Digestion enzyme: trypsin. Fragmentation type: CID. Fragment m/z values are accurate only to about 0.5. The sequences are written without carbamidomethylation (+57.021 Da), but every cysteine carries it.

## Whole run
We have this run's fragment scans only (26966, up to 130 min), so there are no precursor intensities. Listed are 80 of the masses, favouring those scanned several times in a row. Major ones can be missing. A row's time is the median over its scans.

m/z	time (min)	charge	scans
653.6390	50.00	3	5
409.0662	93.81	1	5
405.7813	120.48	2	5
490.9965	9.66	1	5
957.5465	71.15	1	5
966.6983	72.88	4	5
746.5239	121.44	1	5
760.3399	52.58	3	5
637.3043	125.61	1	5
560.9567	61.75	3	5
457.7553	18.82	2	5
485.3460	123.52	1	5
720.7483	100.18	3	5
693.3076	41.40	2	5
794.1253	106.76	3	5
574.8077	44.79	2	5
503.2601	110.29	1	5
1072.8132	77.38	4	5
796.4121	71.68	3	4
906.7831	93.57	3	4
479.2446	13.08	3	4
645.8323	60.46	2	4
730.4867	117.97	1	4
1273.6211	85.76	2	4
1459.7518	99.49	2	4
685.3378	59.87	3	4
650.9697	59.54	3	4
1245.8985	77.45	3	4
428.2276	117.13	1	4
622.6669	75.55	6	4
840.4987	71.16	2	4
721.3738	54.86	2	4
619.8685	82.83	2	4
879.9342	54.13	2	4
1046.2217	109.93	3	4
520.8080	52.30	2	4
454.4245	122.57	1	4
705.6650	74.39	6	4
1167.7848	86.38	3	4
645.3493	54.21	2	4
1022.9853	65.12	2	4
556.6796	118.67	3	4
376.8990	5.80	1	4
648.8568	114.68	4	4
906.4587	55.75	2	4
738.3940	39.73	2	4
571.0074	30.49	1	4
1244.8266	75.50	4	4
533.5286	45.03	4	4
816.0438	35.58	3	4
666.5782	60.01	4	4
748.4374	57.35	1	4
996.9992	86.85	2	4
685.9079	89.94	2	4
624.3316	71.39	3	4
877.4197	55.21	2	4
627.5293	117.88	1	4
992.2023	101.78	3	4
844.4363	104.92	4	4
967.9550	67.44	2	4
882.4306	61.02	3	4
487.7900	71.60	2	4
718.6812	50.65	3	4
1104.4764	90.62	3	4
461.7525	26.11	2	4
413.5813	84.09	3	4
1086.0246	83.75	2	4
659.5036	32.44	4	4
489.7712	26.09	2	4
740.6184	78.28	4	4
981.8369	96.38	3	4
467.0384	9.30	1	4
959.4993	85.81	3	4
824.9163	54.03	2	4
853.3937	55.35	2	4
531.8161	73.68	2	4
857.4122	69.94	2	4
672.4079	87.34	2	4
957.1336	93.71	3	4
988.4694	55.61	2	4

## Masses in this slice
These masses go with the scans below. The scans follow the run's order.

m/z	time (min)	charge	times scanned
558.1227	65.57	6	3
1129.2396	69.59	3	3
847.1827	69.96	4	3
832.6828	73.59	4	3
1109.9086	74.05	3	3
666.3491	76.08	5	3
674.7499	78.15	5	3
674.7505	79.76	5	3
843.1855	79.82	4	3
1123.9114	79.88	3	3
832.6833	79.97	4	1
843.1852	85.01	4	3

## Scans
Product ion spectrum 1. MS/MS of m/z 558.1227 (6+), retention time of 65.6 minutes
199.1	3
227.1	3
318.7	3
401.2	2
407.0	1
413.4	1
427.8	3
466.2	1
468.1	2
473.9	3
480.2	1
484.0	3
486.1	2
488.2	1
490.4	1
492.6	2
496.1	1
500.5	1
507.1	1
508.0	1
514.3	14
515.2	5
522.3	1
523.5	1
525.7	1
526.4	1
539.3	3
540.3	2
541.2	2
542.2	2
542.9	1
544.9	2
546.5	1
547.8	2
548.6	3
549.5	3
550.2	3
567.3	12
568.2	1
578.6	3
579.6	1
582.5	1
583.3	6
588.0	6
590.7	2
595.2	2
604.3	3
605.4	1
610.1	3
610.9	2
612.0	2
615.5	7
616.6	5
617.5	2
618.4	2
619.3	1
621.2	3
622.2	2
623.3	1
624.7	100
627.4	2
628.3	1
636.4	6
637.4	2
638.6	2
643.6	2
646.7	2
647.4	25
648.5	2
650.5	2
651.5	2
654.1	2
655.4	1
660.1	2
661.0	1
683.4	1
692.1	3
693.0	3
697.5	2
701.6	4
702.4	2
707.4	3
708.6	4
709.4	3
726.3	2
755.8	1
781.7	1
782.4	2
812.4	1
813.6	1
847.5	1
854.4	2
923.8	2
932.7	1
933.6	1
Interpretation: LLGDDPKEEEKLESHLQNLSTLM[+15.9949]APTYKK
Probability: 0.99
Identified fragments: 514.3 (b5); 636.4 (y5); 515.2 (b5 M+1); 707.4 (y6); 539.3 (y4); 227.1 (b2); 637.4 (y5 M+1)

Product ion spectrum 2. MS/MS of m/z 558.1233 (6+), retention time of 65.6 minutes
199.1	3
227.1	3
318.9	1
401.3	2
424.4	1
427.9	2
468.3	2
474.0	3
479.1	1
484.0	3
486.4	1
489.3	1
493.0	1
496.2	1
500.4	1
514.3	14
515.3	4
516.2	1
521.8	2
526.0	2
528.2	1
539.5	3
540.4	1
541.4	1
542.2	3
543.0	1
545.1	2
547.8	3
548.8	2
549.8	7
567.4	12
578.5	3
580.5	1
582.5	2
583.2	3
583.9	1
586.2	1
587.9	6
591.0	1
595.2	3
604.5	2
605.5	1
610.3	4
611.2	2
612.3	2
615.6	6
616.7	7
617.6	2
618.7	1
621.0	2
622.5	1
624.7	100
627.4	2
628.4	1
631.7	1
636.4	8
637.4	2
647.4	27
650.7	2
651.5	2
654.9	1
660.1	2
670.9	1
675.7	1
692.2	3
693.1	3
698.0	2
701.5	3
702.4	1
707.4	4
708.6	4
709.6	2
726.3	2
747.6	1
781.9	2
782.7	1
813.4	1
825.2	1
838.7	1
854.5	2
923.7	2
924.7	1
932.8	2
Same precursor as scan 1 and at about the same time. Recurring here: that scan's b2, b5, y4, y5 and y6.
Interpretation: LLGDDPKEEEKLESHLQNLSTLM[+15.9949]APTYKK
Probability: 0.99
Identified fragments: 514.3 (b5); 636.4 (y5); 515.3 (b5 M+1); 707.4 (y6); 539.5 (y4); 199.1 (a2); 227.1 (b2); 637.4 (y5 M+1); 427.9 (y7^2+); 540.4 (y4 M+1)

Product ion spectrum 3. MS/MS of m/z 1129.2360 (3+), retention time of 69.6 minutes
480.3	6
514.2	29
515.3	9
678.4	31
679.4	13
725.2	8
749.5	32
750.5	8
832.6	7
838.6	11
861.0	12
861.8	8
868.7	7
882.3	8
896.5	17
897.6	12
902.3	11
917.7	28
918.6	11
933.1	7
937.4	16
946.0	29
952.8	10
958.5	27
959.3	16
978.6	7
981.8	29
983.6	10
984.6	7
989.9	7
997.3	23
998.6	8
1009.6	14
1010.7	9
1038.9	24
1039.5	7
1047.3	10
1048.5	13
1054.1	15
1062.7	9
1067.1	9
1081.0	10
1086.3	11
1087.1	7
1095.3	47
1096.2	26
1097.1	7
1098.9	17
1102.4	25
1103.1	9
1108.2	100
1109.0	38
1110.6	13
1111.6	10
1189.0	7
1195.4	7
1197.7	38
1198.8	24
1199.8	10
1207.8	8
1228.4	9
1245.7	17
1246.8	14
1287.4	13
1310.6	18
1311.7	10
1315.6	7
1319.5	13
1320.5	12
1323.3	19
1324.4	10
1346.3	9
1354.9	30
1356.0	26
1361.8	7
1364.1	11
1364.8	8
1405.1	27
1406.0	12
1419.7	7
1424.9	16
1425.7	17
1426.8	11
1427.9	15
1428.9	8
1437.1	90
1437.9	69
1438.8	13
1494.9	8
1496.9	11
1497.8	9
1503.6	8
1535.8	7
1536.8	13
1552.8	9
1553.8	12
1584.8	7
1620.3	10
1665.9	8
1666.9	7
Compared with scan 2, this peptide measures about 41.99 Da heavier. Shared peaks include scan 2's b5. Moved by the same mass: scan 2's y5 to 678.4, y6 to 749.5.
Interpretation: LLGDDPKEEEKLESHLQNLSTLM[+15.9949]APTYK[+42.0106]K
Probability: 0.90
Identified fragments: 1437.1 (y24^2+); 1095.3 (b19^2+); 1197.7 (y10); 749.5 (y6); 678.4 (y5); 1354.9 (b24^2+); 981.8 (b17^2+); 514.2 (b5); 917.7 (b16^2+); 1198.8 (y10 M+1); 1310.6 (y11); 1425.7 (y12 M+1); 1245.7 (b22^2+); 896.5 (y7); 1424.9 (y12); 1009.6 (y8); 1110.6 (y9); 679.4 (y5 M+1); 897.6 (y7 M+1); 861.0 (b15^2+); 1311.7 (y11 M+1); 1111.6 (y9 M+1); 1620.3 (b28^2+); 515.3 (b5 M+1); 1010.7 (y8 M+1); 1552.8 (y13); 1665.9 (y14); 750.5 (y6 M+1); 1195.4 (y20^2+); 1189.0 (b21^2+); 1666.9 (y14 M+1); 480.3 (y3)

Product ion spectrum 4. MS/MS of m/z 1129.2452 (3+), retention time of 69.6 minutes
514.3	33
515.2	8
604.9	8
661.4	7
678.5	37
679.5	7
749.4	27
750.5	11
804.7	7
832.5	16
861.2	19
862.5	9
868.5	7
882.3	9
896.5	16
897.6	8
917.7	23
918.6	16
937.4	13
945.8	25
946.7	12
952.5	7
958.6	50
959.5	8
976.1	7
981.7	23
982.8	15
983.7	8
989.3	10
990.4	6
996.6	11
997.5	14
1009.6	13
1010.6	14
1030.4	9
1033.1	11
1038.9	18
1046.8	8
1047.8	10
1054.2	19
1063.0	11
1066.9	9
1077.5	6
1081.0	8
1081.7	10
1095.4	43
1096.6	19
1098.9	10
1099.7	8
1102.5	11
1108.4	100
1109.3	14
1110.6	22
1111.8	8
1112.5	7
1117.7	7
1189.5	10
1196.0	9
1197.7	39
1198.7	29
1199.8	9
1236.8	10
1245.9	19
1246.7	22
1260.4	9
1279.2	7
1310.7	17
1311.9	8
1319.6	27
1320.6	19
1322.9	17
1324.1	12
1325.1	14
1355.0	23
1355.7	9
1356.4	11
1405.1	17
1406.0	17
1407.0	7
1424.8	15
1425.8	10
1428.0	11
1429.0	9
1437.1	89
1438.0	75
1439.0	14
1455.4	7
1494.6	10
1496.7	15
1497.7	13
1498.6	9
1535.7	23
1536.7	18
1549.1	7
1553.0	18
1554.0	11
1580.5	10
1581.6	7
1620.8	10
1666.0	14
The same precursor as scan 3 and at about the same time. Shared peaks include that scan's y7, y8, y9, y10, y11, y12, y14 and y24^2+.
Interpretation: LLGDDPKEEEKLESHLQNLSTLM[+15.9949]APTYK[+42.0106]K
Probability: 0.99
Identified fragments: 1437.1 (y24^2+); 958.6 (y24^3+); 1095.4 (b19^2+); 1197.7 (y10); 678.5 (y5); 514.3 (b5); 1198.7 (y10 M+1); 749.4 (y6); 945.8 (y16^2+); 1355.0 (b24^2+); 917.7 (b16^2+); 981.7 (b17^2+); 1110.6 (y9); 861.2 (b15^2+); 1245.9 (b22^2+); 1310.7 (y11); 896.5 (y7); 1496.7 (b13); 1424.8 (y12); 997.5 (b9); 1666.0 (y14); 1009.6 (y8); 1497.7 (b13 M+1); 750.5 (y6 M+1); 1494.6 (y25^2+); 1425.8 (y12 M+1); 1580.5 (y27^2+); 1066.9 (y18^2+); 897.6 (y7 M+1); 1311.9 (y11 M+1); 1111.8 (y9 M+1); 515.2 (b5 M+1); 661.4 (y5-NH3); 868.5 (b8); 679.5 (y5 M+1)

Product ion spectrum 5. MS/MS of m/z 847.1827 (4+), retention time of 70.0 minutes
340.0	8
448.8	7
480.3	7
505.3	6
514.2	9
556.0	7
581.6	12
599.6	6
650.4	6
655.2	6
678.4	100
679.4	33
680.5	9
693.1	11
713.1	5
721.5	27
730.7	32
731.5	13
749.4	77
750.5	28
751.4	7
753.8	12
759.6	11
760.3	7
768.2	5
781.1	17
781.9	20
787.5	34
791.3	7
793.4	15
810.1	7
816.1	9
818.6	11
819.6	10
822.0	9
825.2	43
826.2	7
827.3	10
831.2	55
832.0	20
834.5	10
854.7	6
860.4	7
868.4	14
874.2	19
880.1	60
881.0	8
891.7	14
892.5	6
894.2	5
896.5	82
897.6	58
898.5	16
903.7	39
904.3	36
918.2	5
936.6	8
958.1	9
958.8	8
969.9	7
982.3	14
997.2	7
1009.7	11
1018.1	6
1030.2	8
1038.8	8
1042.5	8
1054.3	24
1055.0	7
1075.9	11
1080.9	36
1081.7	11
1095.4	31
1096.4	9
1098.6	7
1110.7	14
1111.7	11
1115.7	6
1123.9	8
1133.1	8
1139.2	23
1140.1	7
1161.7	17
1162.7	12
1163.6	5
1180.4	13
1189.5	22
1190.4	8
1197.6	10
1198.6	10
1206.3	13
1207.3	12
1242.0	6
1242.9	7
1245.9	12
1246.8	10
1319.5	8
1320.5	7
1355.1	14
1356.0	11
The same neutral mass as scan 4, in a different charge state and at about the same time. Recurring here: scan 4's b22^2+, b24^2+, y5, y6, y7, y8, y9 and y10.
Interpretation: LLGDDPKEEEKLESHLQNLSTLM[+15.9949]APTYK[+42.0106]K
Probability: 0.95
Identified fragments: 678.4 (y5); 896.5 (y7); 749.4 (y6); 880.1 (b23^3+); 897.6 (y7 M+1); 831.2 (b22^3+); 903.7 (b24^3+); 1080.9 (b28^3+); 679.4 (y5 M+1); 730.7 (b19^3+); 1095.4 (b19^2+); 750.5 (y6 M+1); 721.5 (b7-H2O); 1189.5 (b21^2+); 793.4 (b21^3+); 1355.1 (b24^2+); 868.4 (b8); 1110.7 (y9); 1245.9 (b22^2+); 759.6 (b20^3+); 1111.7 (y9 M+1); 1009.7 (y8); 1197.6 (y10); 514.2 (b5); 340.0 (y5^2+); 1319.5 (b23^2+); 1038.8 (b18^2+); 448.8 (y7^2+); 1098.6 (a10); 480.3 (y3); 505.3 (y8^2+); 713.1 (y12^2+)

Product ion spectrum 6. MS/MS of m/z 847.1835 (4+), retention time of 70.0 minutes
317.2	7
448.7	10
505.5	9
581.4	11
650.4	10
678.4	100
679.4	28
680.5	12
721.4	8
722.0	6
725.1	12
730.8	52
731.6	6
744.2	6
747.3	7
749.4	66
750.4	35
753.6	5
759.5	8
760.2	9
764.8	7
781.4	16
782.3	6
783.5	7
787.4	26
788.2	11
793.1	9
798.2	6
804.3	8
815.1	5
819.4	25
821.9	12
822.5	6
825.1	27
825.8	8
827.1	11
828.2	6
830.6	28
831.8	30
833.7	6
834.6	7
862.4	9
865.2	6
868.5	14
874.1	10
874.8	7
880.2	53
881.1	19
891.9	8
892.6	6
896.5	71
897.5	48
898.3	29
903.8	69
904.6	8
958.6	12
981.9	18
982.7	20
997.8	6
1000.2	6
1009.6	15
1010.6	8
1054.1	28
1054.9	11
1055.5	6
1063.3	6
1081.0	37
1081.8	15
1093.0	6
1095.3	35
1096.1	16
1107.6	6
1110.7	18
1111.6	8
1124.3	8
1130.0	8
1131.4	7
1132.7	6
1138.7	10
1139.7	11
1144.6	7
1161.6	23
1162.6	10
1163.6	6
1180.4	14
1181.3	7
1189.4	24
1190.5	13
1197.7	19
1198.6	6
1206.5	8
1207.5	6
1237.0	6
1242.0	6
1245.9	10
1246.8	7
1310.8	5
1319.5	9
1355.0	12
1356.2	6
The same precursor as scan 5 and at about the same time. Recurring here: that scan's b28^3+, y5, y6, y7, y8, y8^2+, y9 and y10.
Interpretation: LLGDDPKEEEKLESHLQNLSTLM[+15.9949]APTYK[+42.0106]K
Probability: 0.98
Identified fragments: 678.4 (y5); 896.5 (y7); 903.8 (b24^3+); 749.4 (y6); 880.2 (b23^3+); 730.8 (b19^3+); 897.5 (y7 M+1); 1081.0 (b28^3+); 750.4 (y6 M+1); 1095.3 (b19^2+); 1054.1 (y27^3+); 679.4 (y5 M+1); 1189.4 (b21^2+); 1197.7 (y10); 1110.7 (y9); 981.9 (b17^2+); 1009.6 (y8); 868.5 (b8); 1355.0 (b24^2+); 581.4 (y4); 1245.9 (b22^2+); 1138.7 (b20^2+); 505.5 (y8^2+); 1319.5 (b23^2+); 1010.6 (y8 M+1); 721.4 (b7-H2O); 1111.6 (y9 M+1); 317.2 (y2); 833.7 (y14^2+); 1198.6 (y10 M+1); 1310.8 (y11)

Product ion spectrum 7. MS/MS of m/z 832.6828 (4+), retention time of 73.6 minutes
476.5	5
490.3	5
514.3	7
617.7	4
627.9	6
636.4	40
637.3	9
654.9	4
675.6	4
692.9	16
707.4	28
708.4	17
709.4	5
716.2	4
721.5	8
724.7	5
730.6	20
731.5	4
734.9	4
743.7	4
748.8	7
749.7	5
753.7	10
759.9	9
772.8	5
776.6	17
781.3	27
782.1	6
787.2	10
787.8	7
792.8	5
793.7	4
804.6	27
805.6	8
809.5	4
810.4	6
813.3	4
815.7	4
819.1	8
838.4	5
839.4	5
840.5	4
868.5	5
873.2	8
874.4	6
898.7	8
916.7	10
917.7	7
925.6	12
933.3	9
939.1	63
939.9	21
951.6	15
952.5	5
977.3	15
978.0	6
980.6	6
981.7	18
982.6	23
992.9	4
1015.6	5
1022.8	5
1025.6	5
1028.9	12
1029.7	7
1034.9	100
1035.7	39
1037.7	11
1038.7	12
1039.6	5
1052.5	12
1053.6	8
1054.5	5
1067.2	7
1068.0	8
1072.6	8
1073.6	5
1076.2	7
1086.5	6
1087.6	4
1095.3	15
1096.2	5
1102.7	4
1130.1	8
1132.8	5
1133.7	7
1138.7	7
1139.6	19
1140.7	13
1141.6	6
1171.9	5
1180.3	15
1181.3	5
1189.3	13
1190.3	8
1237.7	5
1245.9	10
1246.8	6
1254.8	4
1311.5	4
Against scan 1, the neutral mass is about 15.99 Da lighter. The peaks in common include scan 1's b5, y5 and y6.
Interpretation: LLGDDPKEEEKLESHLQNLSTLMAPTYKK
Probability: 0.99
Identified fragments: 1034.9 (y27^3+); 939.1 (y24^3+); 636.4 (y5); 707.4 (y6); 804.6 (y14^2+); 730.6 (b19^3+); 1139.6 (y10); 981.7 (b17^2+); 692.9 (b18^3+); 1180.3 (b21-H2O^2+); 977.3 (y25^3+); 951.6 (y8); 1095.3 (b19^2+); 1140.7 (y10 M+1); 1189.3 (b21^2+); 1038.7 (b18^2+); 1052.5 (y9); 1037.7 (y18^2+); 1245.9 (b22^2+); 916.7 (y16^2+); 637.3 (y5 M+1); 1053.6 (y9 M+1); 514.3 (b5); 952.5 (y8 M+1); 868.5 (b8); 838.4 (y7)

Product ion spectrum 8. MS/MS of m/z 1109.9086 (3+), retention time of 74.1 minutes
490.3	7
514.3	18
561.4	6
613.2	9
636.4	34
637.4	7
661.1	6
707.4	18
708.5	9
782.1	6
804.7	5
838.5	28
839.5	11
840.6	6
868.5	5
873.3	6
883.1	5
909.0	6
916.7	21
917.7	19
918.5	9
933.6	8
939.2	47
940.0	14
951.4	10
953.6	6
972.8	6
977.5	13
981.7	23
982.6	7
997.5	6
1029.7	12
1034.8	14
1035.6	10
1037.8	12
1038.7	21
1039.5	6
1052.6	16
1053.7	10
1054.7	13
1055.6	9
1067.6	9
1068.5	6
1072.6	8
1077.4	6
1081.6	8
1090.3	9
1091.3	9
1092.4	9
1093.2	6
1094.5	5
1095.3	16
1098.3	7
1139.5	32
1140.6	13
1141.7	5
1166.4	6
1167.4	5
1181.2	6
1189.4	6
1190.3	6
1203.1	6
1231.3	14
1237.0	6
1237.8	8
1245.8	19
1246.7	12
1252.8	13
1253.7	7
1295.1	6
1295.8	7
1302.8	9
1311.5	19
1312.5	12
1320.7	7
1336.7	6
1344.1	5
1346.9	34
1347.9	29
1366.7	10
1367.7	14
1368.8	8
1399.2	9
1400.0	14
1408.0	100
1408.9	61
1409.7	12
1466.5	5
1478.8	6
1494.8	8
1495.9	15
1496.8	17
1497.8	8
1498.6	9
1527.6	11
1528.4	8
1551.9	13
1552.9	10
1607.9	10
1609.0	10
The same neutral mass as scan 7, in a different charge state and at about the same time. Shared peaks include scan 7's y6, y7, y9, y10, y16^2+, y18^2+, y24^3+ and y25^3+.
Interpretation: LLGDDPKEEEKLESHLQNLSTLMAPTYKK
Probability: 0.99
Identified fragments: 1408.0 (y24^2+); 939.2 (y24^3+); 636.4 (y5); 1346.9 (b24^2+); 1139.5 (y10); 838.5 (y7); 981.7 (b17^2+); 916.7 (y16^2+); 1038.7 (b18^2+); 1311.5 (b23^2+); 1245.8 (b22^2+); 514.3 (b5); 707.4 (y6); 1496.8 (b13); 1052.6 (y9); 1095.3 (b19^2+); 1367.7 (b12); 1252.8 (y11); 977.5 (y25^3+); 1140.6 (y10 M+1); 1037.8 (y18^2+); 839.5 (y7 M+1); 1527.6 (b27^2+); 1366.7 (y12); 1053.7 (y9 M+1); 1607.9 (y14); 1609.0 (y14 M+1); 708.5 (y6 M+1); 1368.8 (b12 M+1); 1494.8 (y13); 1497.8 (b13 M+1); 933.6 (y8-H2O); 1253.7 (y11 M+1); 637.4 (y5 M+1); 1478.8 (b13-H2O); 997.5 (b9); 868.5 (b8)

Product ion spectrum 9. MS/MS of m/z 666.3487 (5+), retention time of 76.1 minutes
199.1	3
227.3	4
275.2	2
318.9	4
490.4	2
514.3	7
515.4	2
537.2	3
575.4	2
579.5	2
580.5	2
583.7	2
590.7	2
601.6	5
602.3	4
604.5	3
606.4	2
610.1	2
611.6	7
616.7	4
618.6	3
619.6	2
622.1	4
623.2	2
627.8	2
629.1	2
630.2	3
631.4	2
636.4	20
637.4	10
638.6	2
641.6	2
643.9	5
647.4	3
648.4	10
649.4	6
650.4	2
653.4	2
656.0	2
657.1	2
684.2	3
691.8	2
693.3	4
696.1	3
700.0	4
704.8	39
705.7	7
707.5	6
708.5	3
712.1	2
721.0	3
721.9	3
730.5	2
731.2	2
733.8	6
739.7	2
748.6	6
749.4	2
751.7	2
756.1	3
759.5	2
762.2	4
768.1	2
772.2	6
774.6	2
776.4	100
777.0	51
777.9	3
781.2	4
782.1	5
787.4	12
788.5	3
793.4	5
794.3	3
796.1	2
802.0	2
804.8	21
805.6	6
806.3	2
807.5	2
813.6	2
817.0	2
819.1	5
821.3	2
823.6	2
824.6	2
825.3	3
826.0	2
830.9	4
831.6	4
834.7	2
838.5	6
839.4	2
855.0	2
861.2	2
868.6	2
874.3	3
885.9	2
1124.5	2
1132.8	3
The same neutral mass as scan 8, in a different charge state, but 2 min later. Shared peaks include that scan's b5, y5, y6 and y7.
Interpretation: LLGDDPKEEEKLESHLQNLSTLMAPTYKK
Probability: 0.99
Identified fragments: 804.8 (y14^2+); 636.4 (y5); 787.4 (b21-H2O^3+); 637.4 (y5 M+1); 514.3 (b5); 707.5 (y6); 838.5 (y7); 227.3 (b2); 708.5 (y6 M+1); 839.4 (y7 M+1); 515.4 (b5 M+1)

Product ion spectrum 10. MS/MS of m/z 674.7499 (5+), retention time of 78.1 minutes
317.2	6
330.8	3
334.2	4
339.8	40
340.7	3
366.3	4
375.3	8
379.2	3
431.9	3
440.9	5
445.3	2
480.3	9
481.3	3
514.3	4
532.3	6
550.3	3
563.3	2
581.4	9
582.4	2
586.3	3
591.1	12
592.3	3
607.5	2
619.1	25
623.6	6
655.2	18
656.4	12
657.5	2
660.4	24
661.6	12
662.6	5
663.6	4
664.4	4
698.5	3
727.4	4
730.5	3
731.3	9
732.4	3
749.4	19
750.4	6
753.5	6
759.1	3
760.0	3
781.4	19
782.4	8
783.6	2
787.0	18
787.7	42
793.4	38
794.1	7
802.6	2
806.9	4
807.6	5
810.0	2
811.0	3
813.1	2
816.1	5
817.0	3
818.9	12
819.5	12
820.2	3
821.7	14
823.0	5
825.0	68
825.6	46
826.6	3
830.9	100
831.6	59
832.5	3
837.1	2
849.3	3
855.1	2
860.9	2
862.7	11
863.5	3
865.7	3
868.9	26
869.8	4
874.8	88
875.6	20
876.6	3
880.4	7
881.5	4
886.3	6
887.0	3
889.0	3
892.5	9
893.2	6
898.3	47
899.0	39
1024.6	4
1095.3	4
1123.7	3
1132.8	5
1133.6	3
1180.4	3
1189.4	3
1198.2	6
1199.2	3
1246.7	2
Against scan 3, this peptide measures about 15.97 Da lighter. Shared peaks include that scan's b5, y3 and y6. Shifted by that mass: scan 3's y7 to 880.4.
Interpretation: LLGDDPKEEEKLESHLQNLSTLMAPTYK[+42.0106]K
Probability: 0.70
Lower-ranked matches: LLGDDPKEEEKLESHLQNLSTLMAPTYKK[+42.0106] [0.30]
The fragments leave the site open.
Identified fragments (top candidate): 830.9 (b22^3+); 874.8 (b23^3+); 898.3 (b24^3+); 825.6 (y14^2+); 339.8 (y5^2+); 793.4 (b21^3+); 660.4 (y5-H2O); 749.4 (y6); 581.4 (y4); 480.3 (y3); 731.3 (y6-H2O); 375.3 (y6^2+); 880.4 (y7); 317.2 (y2); 750.4 (y6 M+1); 514.3 (b5); 881.5 (y7 M+1); 481.3 (y3 M+1); 582.4 (y4 M+1)

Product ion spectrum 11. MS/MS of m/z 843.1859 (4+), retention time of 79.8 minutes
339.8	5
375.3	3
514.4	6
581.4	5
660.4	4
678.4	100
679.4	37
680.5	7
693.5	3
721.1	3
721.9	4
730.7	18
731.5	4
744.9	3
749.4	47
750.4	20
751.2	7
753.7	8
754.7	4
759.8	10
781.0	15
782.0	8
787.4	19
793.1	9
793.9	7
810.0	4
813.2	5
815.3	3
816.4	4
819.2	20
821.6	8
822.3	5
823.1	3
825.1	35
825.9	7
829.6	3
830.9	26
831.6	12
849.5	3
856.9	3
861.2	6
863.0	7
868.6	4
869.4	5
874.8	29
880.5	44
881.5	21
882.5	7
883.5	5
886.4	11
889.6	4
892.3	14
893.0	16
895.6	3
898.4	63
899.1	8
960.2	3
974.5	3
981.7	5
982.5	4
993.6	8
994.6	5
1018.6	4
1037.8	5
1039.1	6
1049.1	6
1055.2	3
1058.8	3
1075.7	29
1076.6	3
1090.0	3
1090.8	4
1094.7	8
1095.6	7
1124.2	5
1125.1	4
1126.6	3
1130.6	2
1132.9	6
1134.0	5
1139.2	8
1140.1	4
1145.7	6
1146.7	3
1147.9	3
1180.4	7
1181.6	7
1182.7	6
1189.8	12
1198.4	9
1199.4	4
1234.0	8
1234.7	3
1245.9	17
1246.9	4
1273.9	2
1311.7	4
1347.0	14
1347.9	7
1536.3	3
Relative to scan 3, the neutral mass is about 15.97 Da lighter. Shared peaks include that scan's b5, b22^2+, y5 and y6. Shifted by that mass, divided by the ion's charge: that scan's b24^2+ to 1347.0, y7 to 880.5, y10 to 1181.6.
Interpretation: LLGDDPKEEEKLESHLQNLSTLMAPTYK[+42.0106]K
Probability: 0.95
Identified fragments: 678.4 (y5); 898.4 (b24^3+); 749.4 (y6); 880.5 (y7); 679.4 (y5 M+1); 825.1 (y14^2+ or b22-H2O^3+); 874.8 (b23^3+); 830.9 (b22^3+); 881.5 (y7 M+1); 750.4 (y6 M+1); 730.7 (b19^3+); 1245.9 (b22^2+); 1347.0 (b24^2+); 759.8 (b20^3+ or y13-H2O^2+); 1181.6 (y10); 1182.7 (y10 M+1); 514.4 (b5); 581.4 (y4); 660.4 (y5-H2O); 1126.6 (b10); 1058.8 (y18^2+)

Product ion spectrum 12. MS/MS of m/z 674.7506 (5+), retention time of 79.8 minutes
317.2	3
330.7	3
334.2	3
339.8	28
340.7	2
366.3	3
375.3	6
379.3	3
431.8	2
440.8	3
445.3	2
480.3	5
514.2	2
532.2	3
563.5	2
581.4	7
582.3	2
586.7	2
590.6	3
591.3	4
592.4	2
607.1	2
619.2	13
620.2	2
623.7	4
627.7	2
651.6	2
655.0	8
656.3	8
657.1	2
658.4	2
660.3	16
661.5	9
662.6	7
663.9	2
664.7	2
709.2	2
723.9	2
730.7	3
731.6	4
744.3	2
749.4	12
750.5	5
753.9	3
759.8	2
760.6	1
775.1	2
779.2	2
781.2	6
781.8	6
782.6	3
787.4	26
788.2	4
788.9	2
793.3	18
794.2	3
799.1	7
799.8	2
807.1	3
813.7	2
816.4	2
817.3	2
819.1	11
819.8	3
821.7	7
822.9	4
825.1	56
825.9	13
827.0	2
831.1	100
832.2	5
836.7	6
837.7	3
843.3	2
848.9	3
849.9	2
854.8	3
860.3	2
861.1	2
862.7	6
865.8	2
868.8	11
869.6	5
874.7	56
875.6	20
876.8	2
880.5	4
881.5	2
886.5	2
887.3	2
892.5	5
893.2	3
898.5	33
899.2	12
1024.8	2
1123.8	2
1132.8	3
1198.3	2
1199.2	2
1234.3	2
Same neutral mass as scan 11, at another charge and at about the same time. A modification may sit on another residue here, which would move the fragments between the two sites. Shared peaks include scan 11's b5, b22^3+, b23^3+, b24^3+, y4, y6 and y7.
Interpretation: LLGDDPKEEEKLESHLQNLSTLMAPTYKK[+42.0106]
Probability: 0.50
Lower-ranked matches: LLGDDPKEEEKLESHLQNLSTLMAPTYK[+42.0106]K [0.45]
The fragments leave the site open.
Identified fragments (top candidate): 831.1 (b22^3+); 825.1 (y14^2+ or b22-H2O^3+); 874.7 (b23^3+); 898.5 (b24^3+); 339.8 (y5^2+); 793.3 (b21^3+); 660.3 (y5-H2O); 749.4 (y6); 661.5 (y5-H2O M+1); 655.0 (b17^3+); 581.4 (y4); 480.3 (y3); 750.5 (y6 M+1); 880.5 (y7); 317.2 (y2); 514.2 (b5); 582.3 (y4 M+1); 881.5 (y7 M+1)

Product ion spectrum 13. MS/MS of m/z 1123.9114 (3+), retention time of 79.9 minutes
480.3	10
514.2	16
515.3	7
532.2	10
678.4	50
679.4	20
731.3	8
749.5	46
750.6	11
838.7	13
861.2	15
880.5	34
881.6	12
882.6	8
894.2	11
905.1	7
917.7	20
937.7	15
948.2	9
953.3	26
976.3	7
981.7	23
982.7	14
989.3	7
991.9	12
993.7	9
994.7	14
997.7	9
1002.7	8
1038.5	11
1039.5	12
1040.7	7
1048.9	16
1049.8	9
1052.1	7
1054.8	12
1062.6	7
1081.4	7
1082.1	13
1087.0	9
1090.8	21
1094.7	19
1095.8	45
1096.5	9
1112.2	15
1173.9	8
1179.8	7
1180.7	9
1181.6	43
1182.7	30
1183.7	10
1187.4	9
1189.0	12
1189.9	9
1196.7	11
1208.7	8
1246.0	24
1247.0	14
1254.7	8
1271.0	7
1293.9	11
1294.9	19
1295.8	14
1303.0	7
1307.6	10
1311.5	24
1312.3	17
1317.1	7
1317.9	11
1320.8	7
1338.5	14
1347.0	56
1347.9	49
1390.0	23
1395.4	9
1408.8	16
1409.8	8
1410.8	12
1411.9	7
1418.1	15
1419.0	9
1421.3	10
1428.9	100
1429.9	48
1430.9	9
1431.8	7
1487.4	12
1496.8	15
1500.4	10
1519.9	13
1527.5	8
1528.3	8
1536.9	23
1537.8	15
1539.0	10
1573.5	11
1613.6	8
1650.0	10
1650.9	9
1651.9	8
The same neutral mass as scan 11, at another charge and at about the same time. The peaks in common include scan 11's b22^2+, b24^2+, y5, y6, y7 and y10.
Interpretation: LLGDDPKEEEKLESHLQNLSTLMAPTYK[+42.0106]K
Probability: 0.99
Identified fragments: 1428.9 (y24^2+); 1347.0 (b24^2+); 678.4 (y5); 749.5 (y6); 1181.6 (y10); 880.5 (y7); 1182.7 (y10 M+1); 1246.0 (b22^2+); 1311.5 (b23^2+); 1536.9 (y13); 981.7 (b17^2+); 679.4 (y5 M+1); 917.7 (b16^2+); 1094.7 (y9); 1294.9 (y11); 1408.8 (y12); 937.7 (y16^2+); 1496.8 (b13); 861.2 (b15^2+); 1537.8 (y13 M+1); 1295.8 (y11 M+1); 1519.9 (y13-NH3); 881.6 (y7 M+1); 894.2 (y15^2+); 750.6 (y6 M+1); 1038.5 (b18^2+); 480.3 (y3); 1650.0 (y14); 993.7 (y8); 1650.9 (y14 M+1); 1187.4 (y20^2+); 997.7 (b9); 1395.4 (b25^2+); 1527.5 (b27^2+); 1409.8 (y12 M+1); 1254.7 (b11)

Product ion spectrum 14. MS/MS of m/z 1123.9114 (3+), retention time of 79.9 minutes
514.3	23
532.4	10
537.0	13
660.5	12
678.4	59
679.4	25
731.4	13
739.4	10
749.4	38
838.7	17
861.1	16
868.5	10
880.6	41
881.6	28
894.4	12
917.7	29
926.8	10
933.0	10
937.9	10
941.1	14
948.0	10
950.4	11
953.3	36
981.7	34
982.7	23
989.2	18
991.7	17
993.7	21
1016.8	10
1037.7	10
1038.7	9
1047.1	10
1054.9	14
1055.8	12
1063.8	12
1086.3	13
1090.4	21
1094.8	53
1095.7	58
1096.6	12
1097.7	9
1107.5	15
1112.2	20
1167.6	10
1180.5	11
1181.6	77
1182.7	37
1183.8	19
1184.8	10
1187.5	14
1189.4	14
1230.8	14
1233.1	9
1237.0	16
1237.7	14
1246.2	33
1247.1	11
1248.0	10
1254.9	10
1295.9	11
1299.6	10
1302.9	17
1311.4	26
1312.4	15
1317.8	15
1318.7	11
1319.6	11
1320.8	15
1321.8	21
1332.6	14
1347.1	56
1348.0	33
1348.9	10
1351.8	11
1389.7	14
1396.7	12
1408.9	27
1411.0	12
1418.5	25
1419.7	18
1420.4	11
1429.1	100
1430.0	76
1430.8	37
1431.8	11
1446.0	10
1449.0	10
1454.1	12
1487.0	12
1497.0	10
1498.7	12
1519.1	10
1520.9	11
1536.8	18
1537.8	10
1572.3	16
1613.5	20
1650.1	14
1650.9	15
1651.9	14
Same precursor as scan 13 and at about the same time. The peaks in common include that scan's y10, y12, y13, y14, y15^2+, y16^2+, y20^2+ and y24^2+.
Interpretation: LLGDDPKEEEKLESHLQNLSTLMAPTYK[+42.0106]K
Probability: 0.99
Identified fragments: 1429.1 (y24^2+); 1181.6 (y10); 678.4 (y5); 1347.1 (b24^2+); 1094.8 (y9); 880.6 (y7); 749.4 (y6); 1182.7 (y10 M+1); 953.3 (y24^3+); 981.7 (b17^2+); 917.7 (b16^2+); 881.6 (y7 M+1); 1408.9 (y12); 1311.4 (b23^2+); 679.4 (y5 M+1); 514.3 (b5); 993.7 (y8); 1536.8 (y13); 861.1 (b15^2+); 1572.3 (y27^2+); 1650.9 (y14 M+1); 1187.5 (y20^2+); 1650.1 (y14); 1189.4 (b21^2+); 660.5 (y5-H2O); 894.4 (y15^2+); 937.9 (y16^2+); 868.5 (b8); 1446.0 (b26^2+); 1537.8 (y13 M+1); 739.4 (b7)

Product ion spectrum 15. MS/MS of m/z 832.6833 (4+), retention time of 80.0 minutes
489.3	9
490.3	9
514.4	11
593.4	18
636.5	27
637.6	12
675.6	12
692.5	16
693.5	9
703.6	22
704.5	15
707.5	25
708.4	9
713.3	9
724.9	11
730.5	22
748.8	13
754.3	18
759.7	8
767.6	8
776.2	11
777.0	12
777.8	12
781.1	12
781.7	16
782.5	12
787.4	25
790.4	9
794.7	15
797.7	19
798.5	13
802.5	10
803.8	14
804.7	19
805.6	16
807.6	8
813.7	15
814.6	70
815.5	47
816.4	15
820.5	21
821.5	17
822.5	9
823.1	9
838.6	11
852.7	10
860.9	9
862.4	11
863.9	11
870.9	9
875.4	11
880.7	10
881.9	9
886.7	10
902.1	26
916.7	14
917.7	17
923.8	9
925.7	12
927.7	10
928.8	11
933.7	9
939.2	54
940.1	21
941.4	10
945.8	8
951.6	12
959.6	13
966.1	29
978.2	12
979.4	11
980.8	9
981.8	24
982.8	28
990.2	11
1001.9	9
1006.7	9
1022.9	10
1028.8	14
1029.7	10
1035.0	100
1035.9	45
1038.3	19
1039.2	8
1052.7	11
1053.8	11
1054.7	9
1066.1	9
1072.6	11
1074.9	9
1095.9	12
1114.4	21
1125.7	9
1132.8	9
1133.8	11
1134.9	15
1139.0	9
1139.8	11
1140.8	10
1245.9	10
Same neutral mass as scan 8, in a different charge state, but 6 min later. Shared peaks include scan 8's b5, b22^2+, y5, y6, y9, y10, y16^2+ and y24^3+.
Interpretation: LLGDDPKEEEKLESHLQNLSTLMAPTYKK
Probability: 0.99
Identified fragments: 939.2 (y24^3+); 636.5 (y5); 707.5 (y6); 804.7 (y14^2+); 917.7 (b16^2+); 916.7 (y16^2+); 637.6 (y5 M+1); 951.6 (y8); 514.4 (b5); 1052.7 (y9); 1139.8 (y10); 1245.9 (b22^2+); 708.4 (y6 M+1); 860.9 (b15^2+)

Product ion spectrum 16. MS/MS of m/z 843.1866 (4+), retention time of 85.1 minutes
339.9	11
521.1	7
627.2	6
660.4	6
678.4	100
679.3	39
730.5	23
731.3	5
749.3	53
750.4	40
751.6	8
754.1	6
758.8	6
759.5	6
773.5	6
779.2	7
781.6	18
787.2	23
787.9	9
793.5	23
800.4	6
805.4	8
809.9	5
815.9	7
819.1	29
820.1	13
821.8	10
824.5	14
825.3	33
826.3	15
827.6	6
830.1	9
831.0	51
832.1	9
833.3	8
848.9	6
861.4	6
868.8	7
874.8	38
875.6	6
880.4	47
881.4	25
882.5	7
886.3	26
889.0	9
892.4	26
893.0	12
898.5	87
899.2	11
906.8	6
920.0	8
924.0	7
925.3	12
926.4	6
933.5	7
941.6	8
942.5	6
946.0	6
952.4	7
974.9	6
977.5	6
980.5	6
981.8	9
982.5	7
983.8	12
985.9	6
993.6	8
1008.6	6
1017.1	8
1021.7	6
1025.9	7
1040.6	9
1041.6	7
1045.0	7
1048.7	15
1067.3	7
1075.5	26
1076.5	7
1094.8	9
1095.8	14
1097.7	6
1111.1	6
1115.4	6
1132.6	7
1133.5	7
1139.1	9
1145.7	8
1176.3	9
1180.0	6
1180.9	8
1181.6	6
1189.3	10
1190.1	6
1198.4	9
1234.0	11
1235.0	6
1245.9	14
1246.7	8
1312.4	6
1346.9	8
Same precursor as scan 11, but 5 min later. Shared peaks include that scan's b22^2+, b22^3+, b23^3+, b24^3+, y5, y6, y7 and y10.
Interpretation: LLGDDPKEEEKLESHLQNLSTLMAPTYK[+42.0106]K
Probability: 0.85
Lower-ranked matches: LLGDDPKEEEKLESHLQNLSTLMAPTYKK[+42.0106] [0.05]
The fragments leave the site open.
Identified fragments (top candidate): 678.4 (y5); 898.5 (b24^3+); 749.3 (y6); 831.0 (b22^3+); 880.4 (y7); 679.3 (y5 M+1); 874.8 (b23^3+); 825.3 (y14^2+); 1075.5 (b28^3+); 881.4 (y7 M+1); 730.5 (b19^3+); 1048.7 (y27^3+); 1245.9 (b22^2+); 339.9 (y5^2+); 1189.3 (b21^2+); 1094.8 (y9 or b19^2+); 981.8 (b17^2+); 993.6 (y8); 660.4 (y5-H2O); 1181.6 (y10)

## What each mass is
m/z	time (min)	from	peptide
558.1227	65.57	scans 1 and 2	LLGDDPKEEEKLESHLQNLSTLM[+15.9949]APTYKK
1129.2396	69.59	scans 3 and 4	LLGDDPKEEEKLESHLQNLSTLM[+15.9949]APTYK[+42.0106]K
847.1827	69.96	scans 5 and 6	LLGDDPKEEEKLESHLQNLSTLM[+15.9949]APTYK[+42.0106]K
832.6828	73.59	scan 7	LLGDDPKEEEKLESHLQNLSTLMAPTYKK
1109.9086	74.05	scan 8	LLGDDPKEEEKLESHLQNLSTLMAPTYKK
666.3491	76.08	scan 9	LLGDDPKEEEKLESHLQNLSTLMAPTYKK
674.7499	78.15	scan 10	LLGDDPKEEEKLESHLQNLSTLMAPTYK[+42.0106]K (site uncertain)
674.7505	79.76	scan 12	LLGDDPKEEEKLESHLQNLSTLMAPTYKK[+42.0106] (site uncertain)
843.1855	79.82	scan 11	LLGDDPKEEEKLESHLQNLSTLMAPTYK[+42.0106]K
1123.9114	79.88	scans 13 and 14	LLGDDPKEEEKLESHLQNLSTLMAPTYK[+42.0106]K
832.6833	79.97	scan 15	LLGDDPKEEEKLESHLQNLSTLMAPTYKK
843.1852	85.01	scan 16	LLGDDPKEEEKLESHLQNLSTLMAPTYK[+42.0106]K (site uncertain)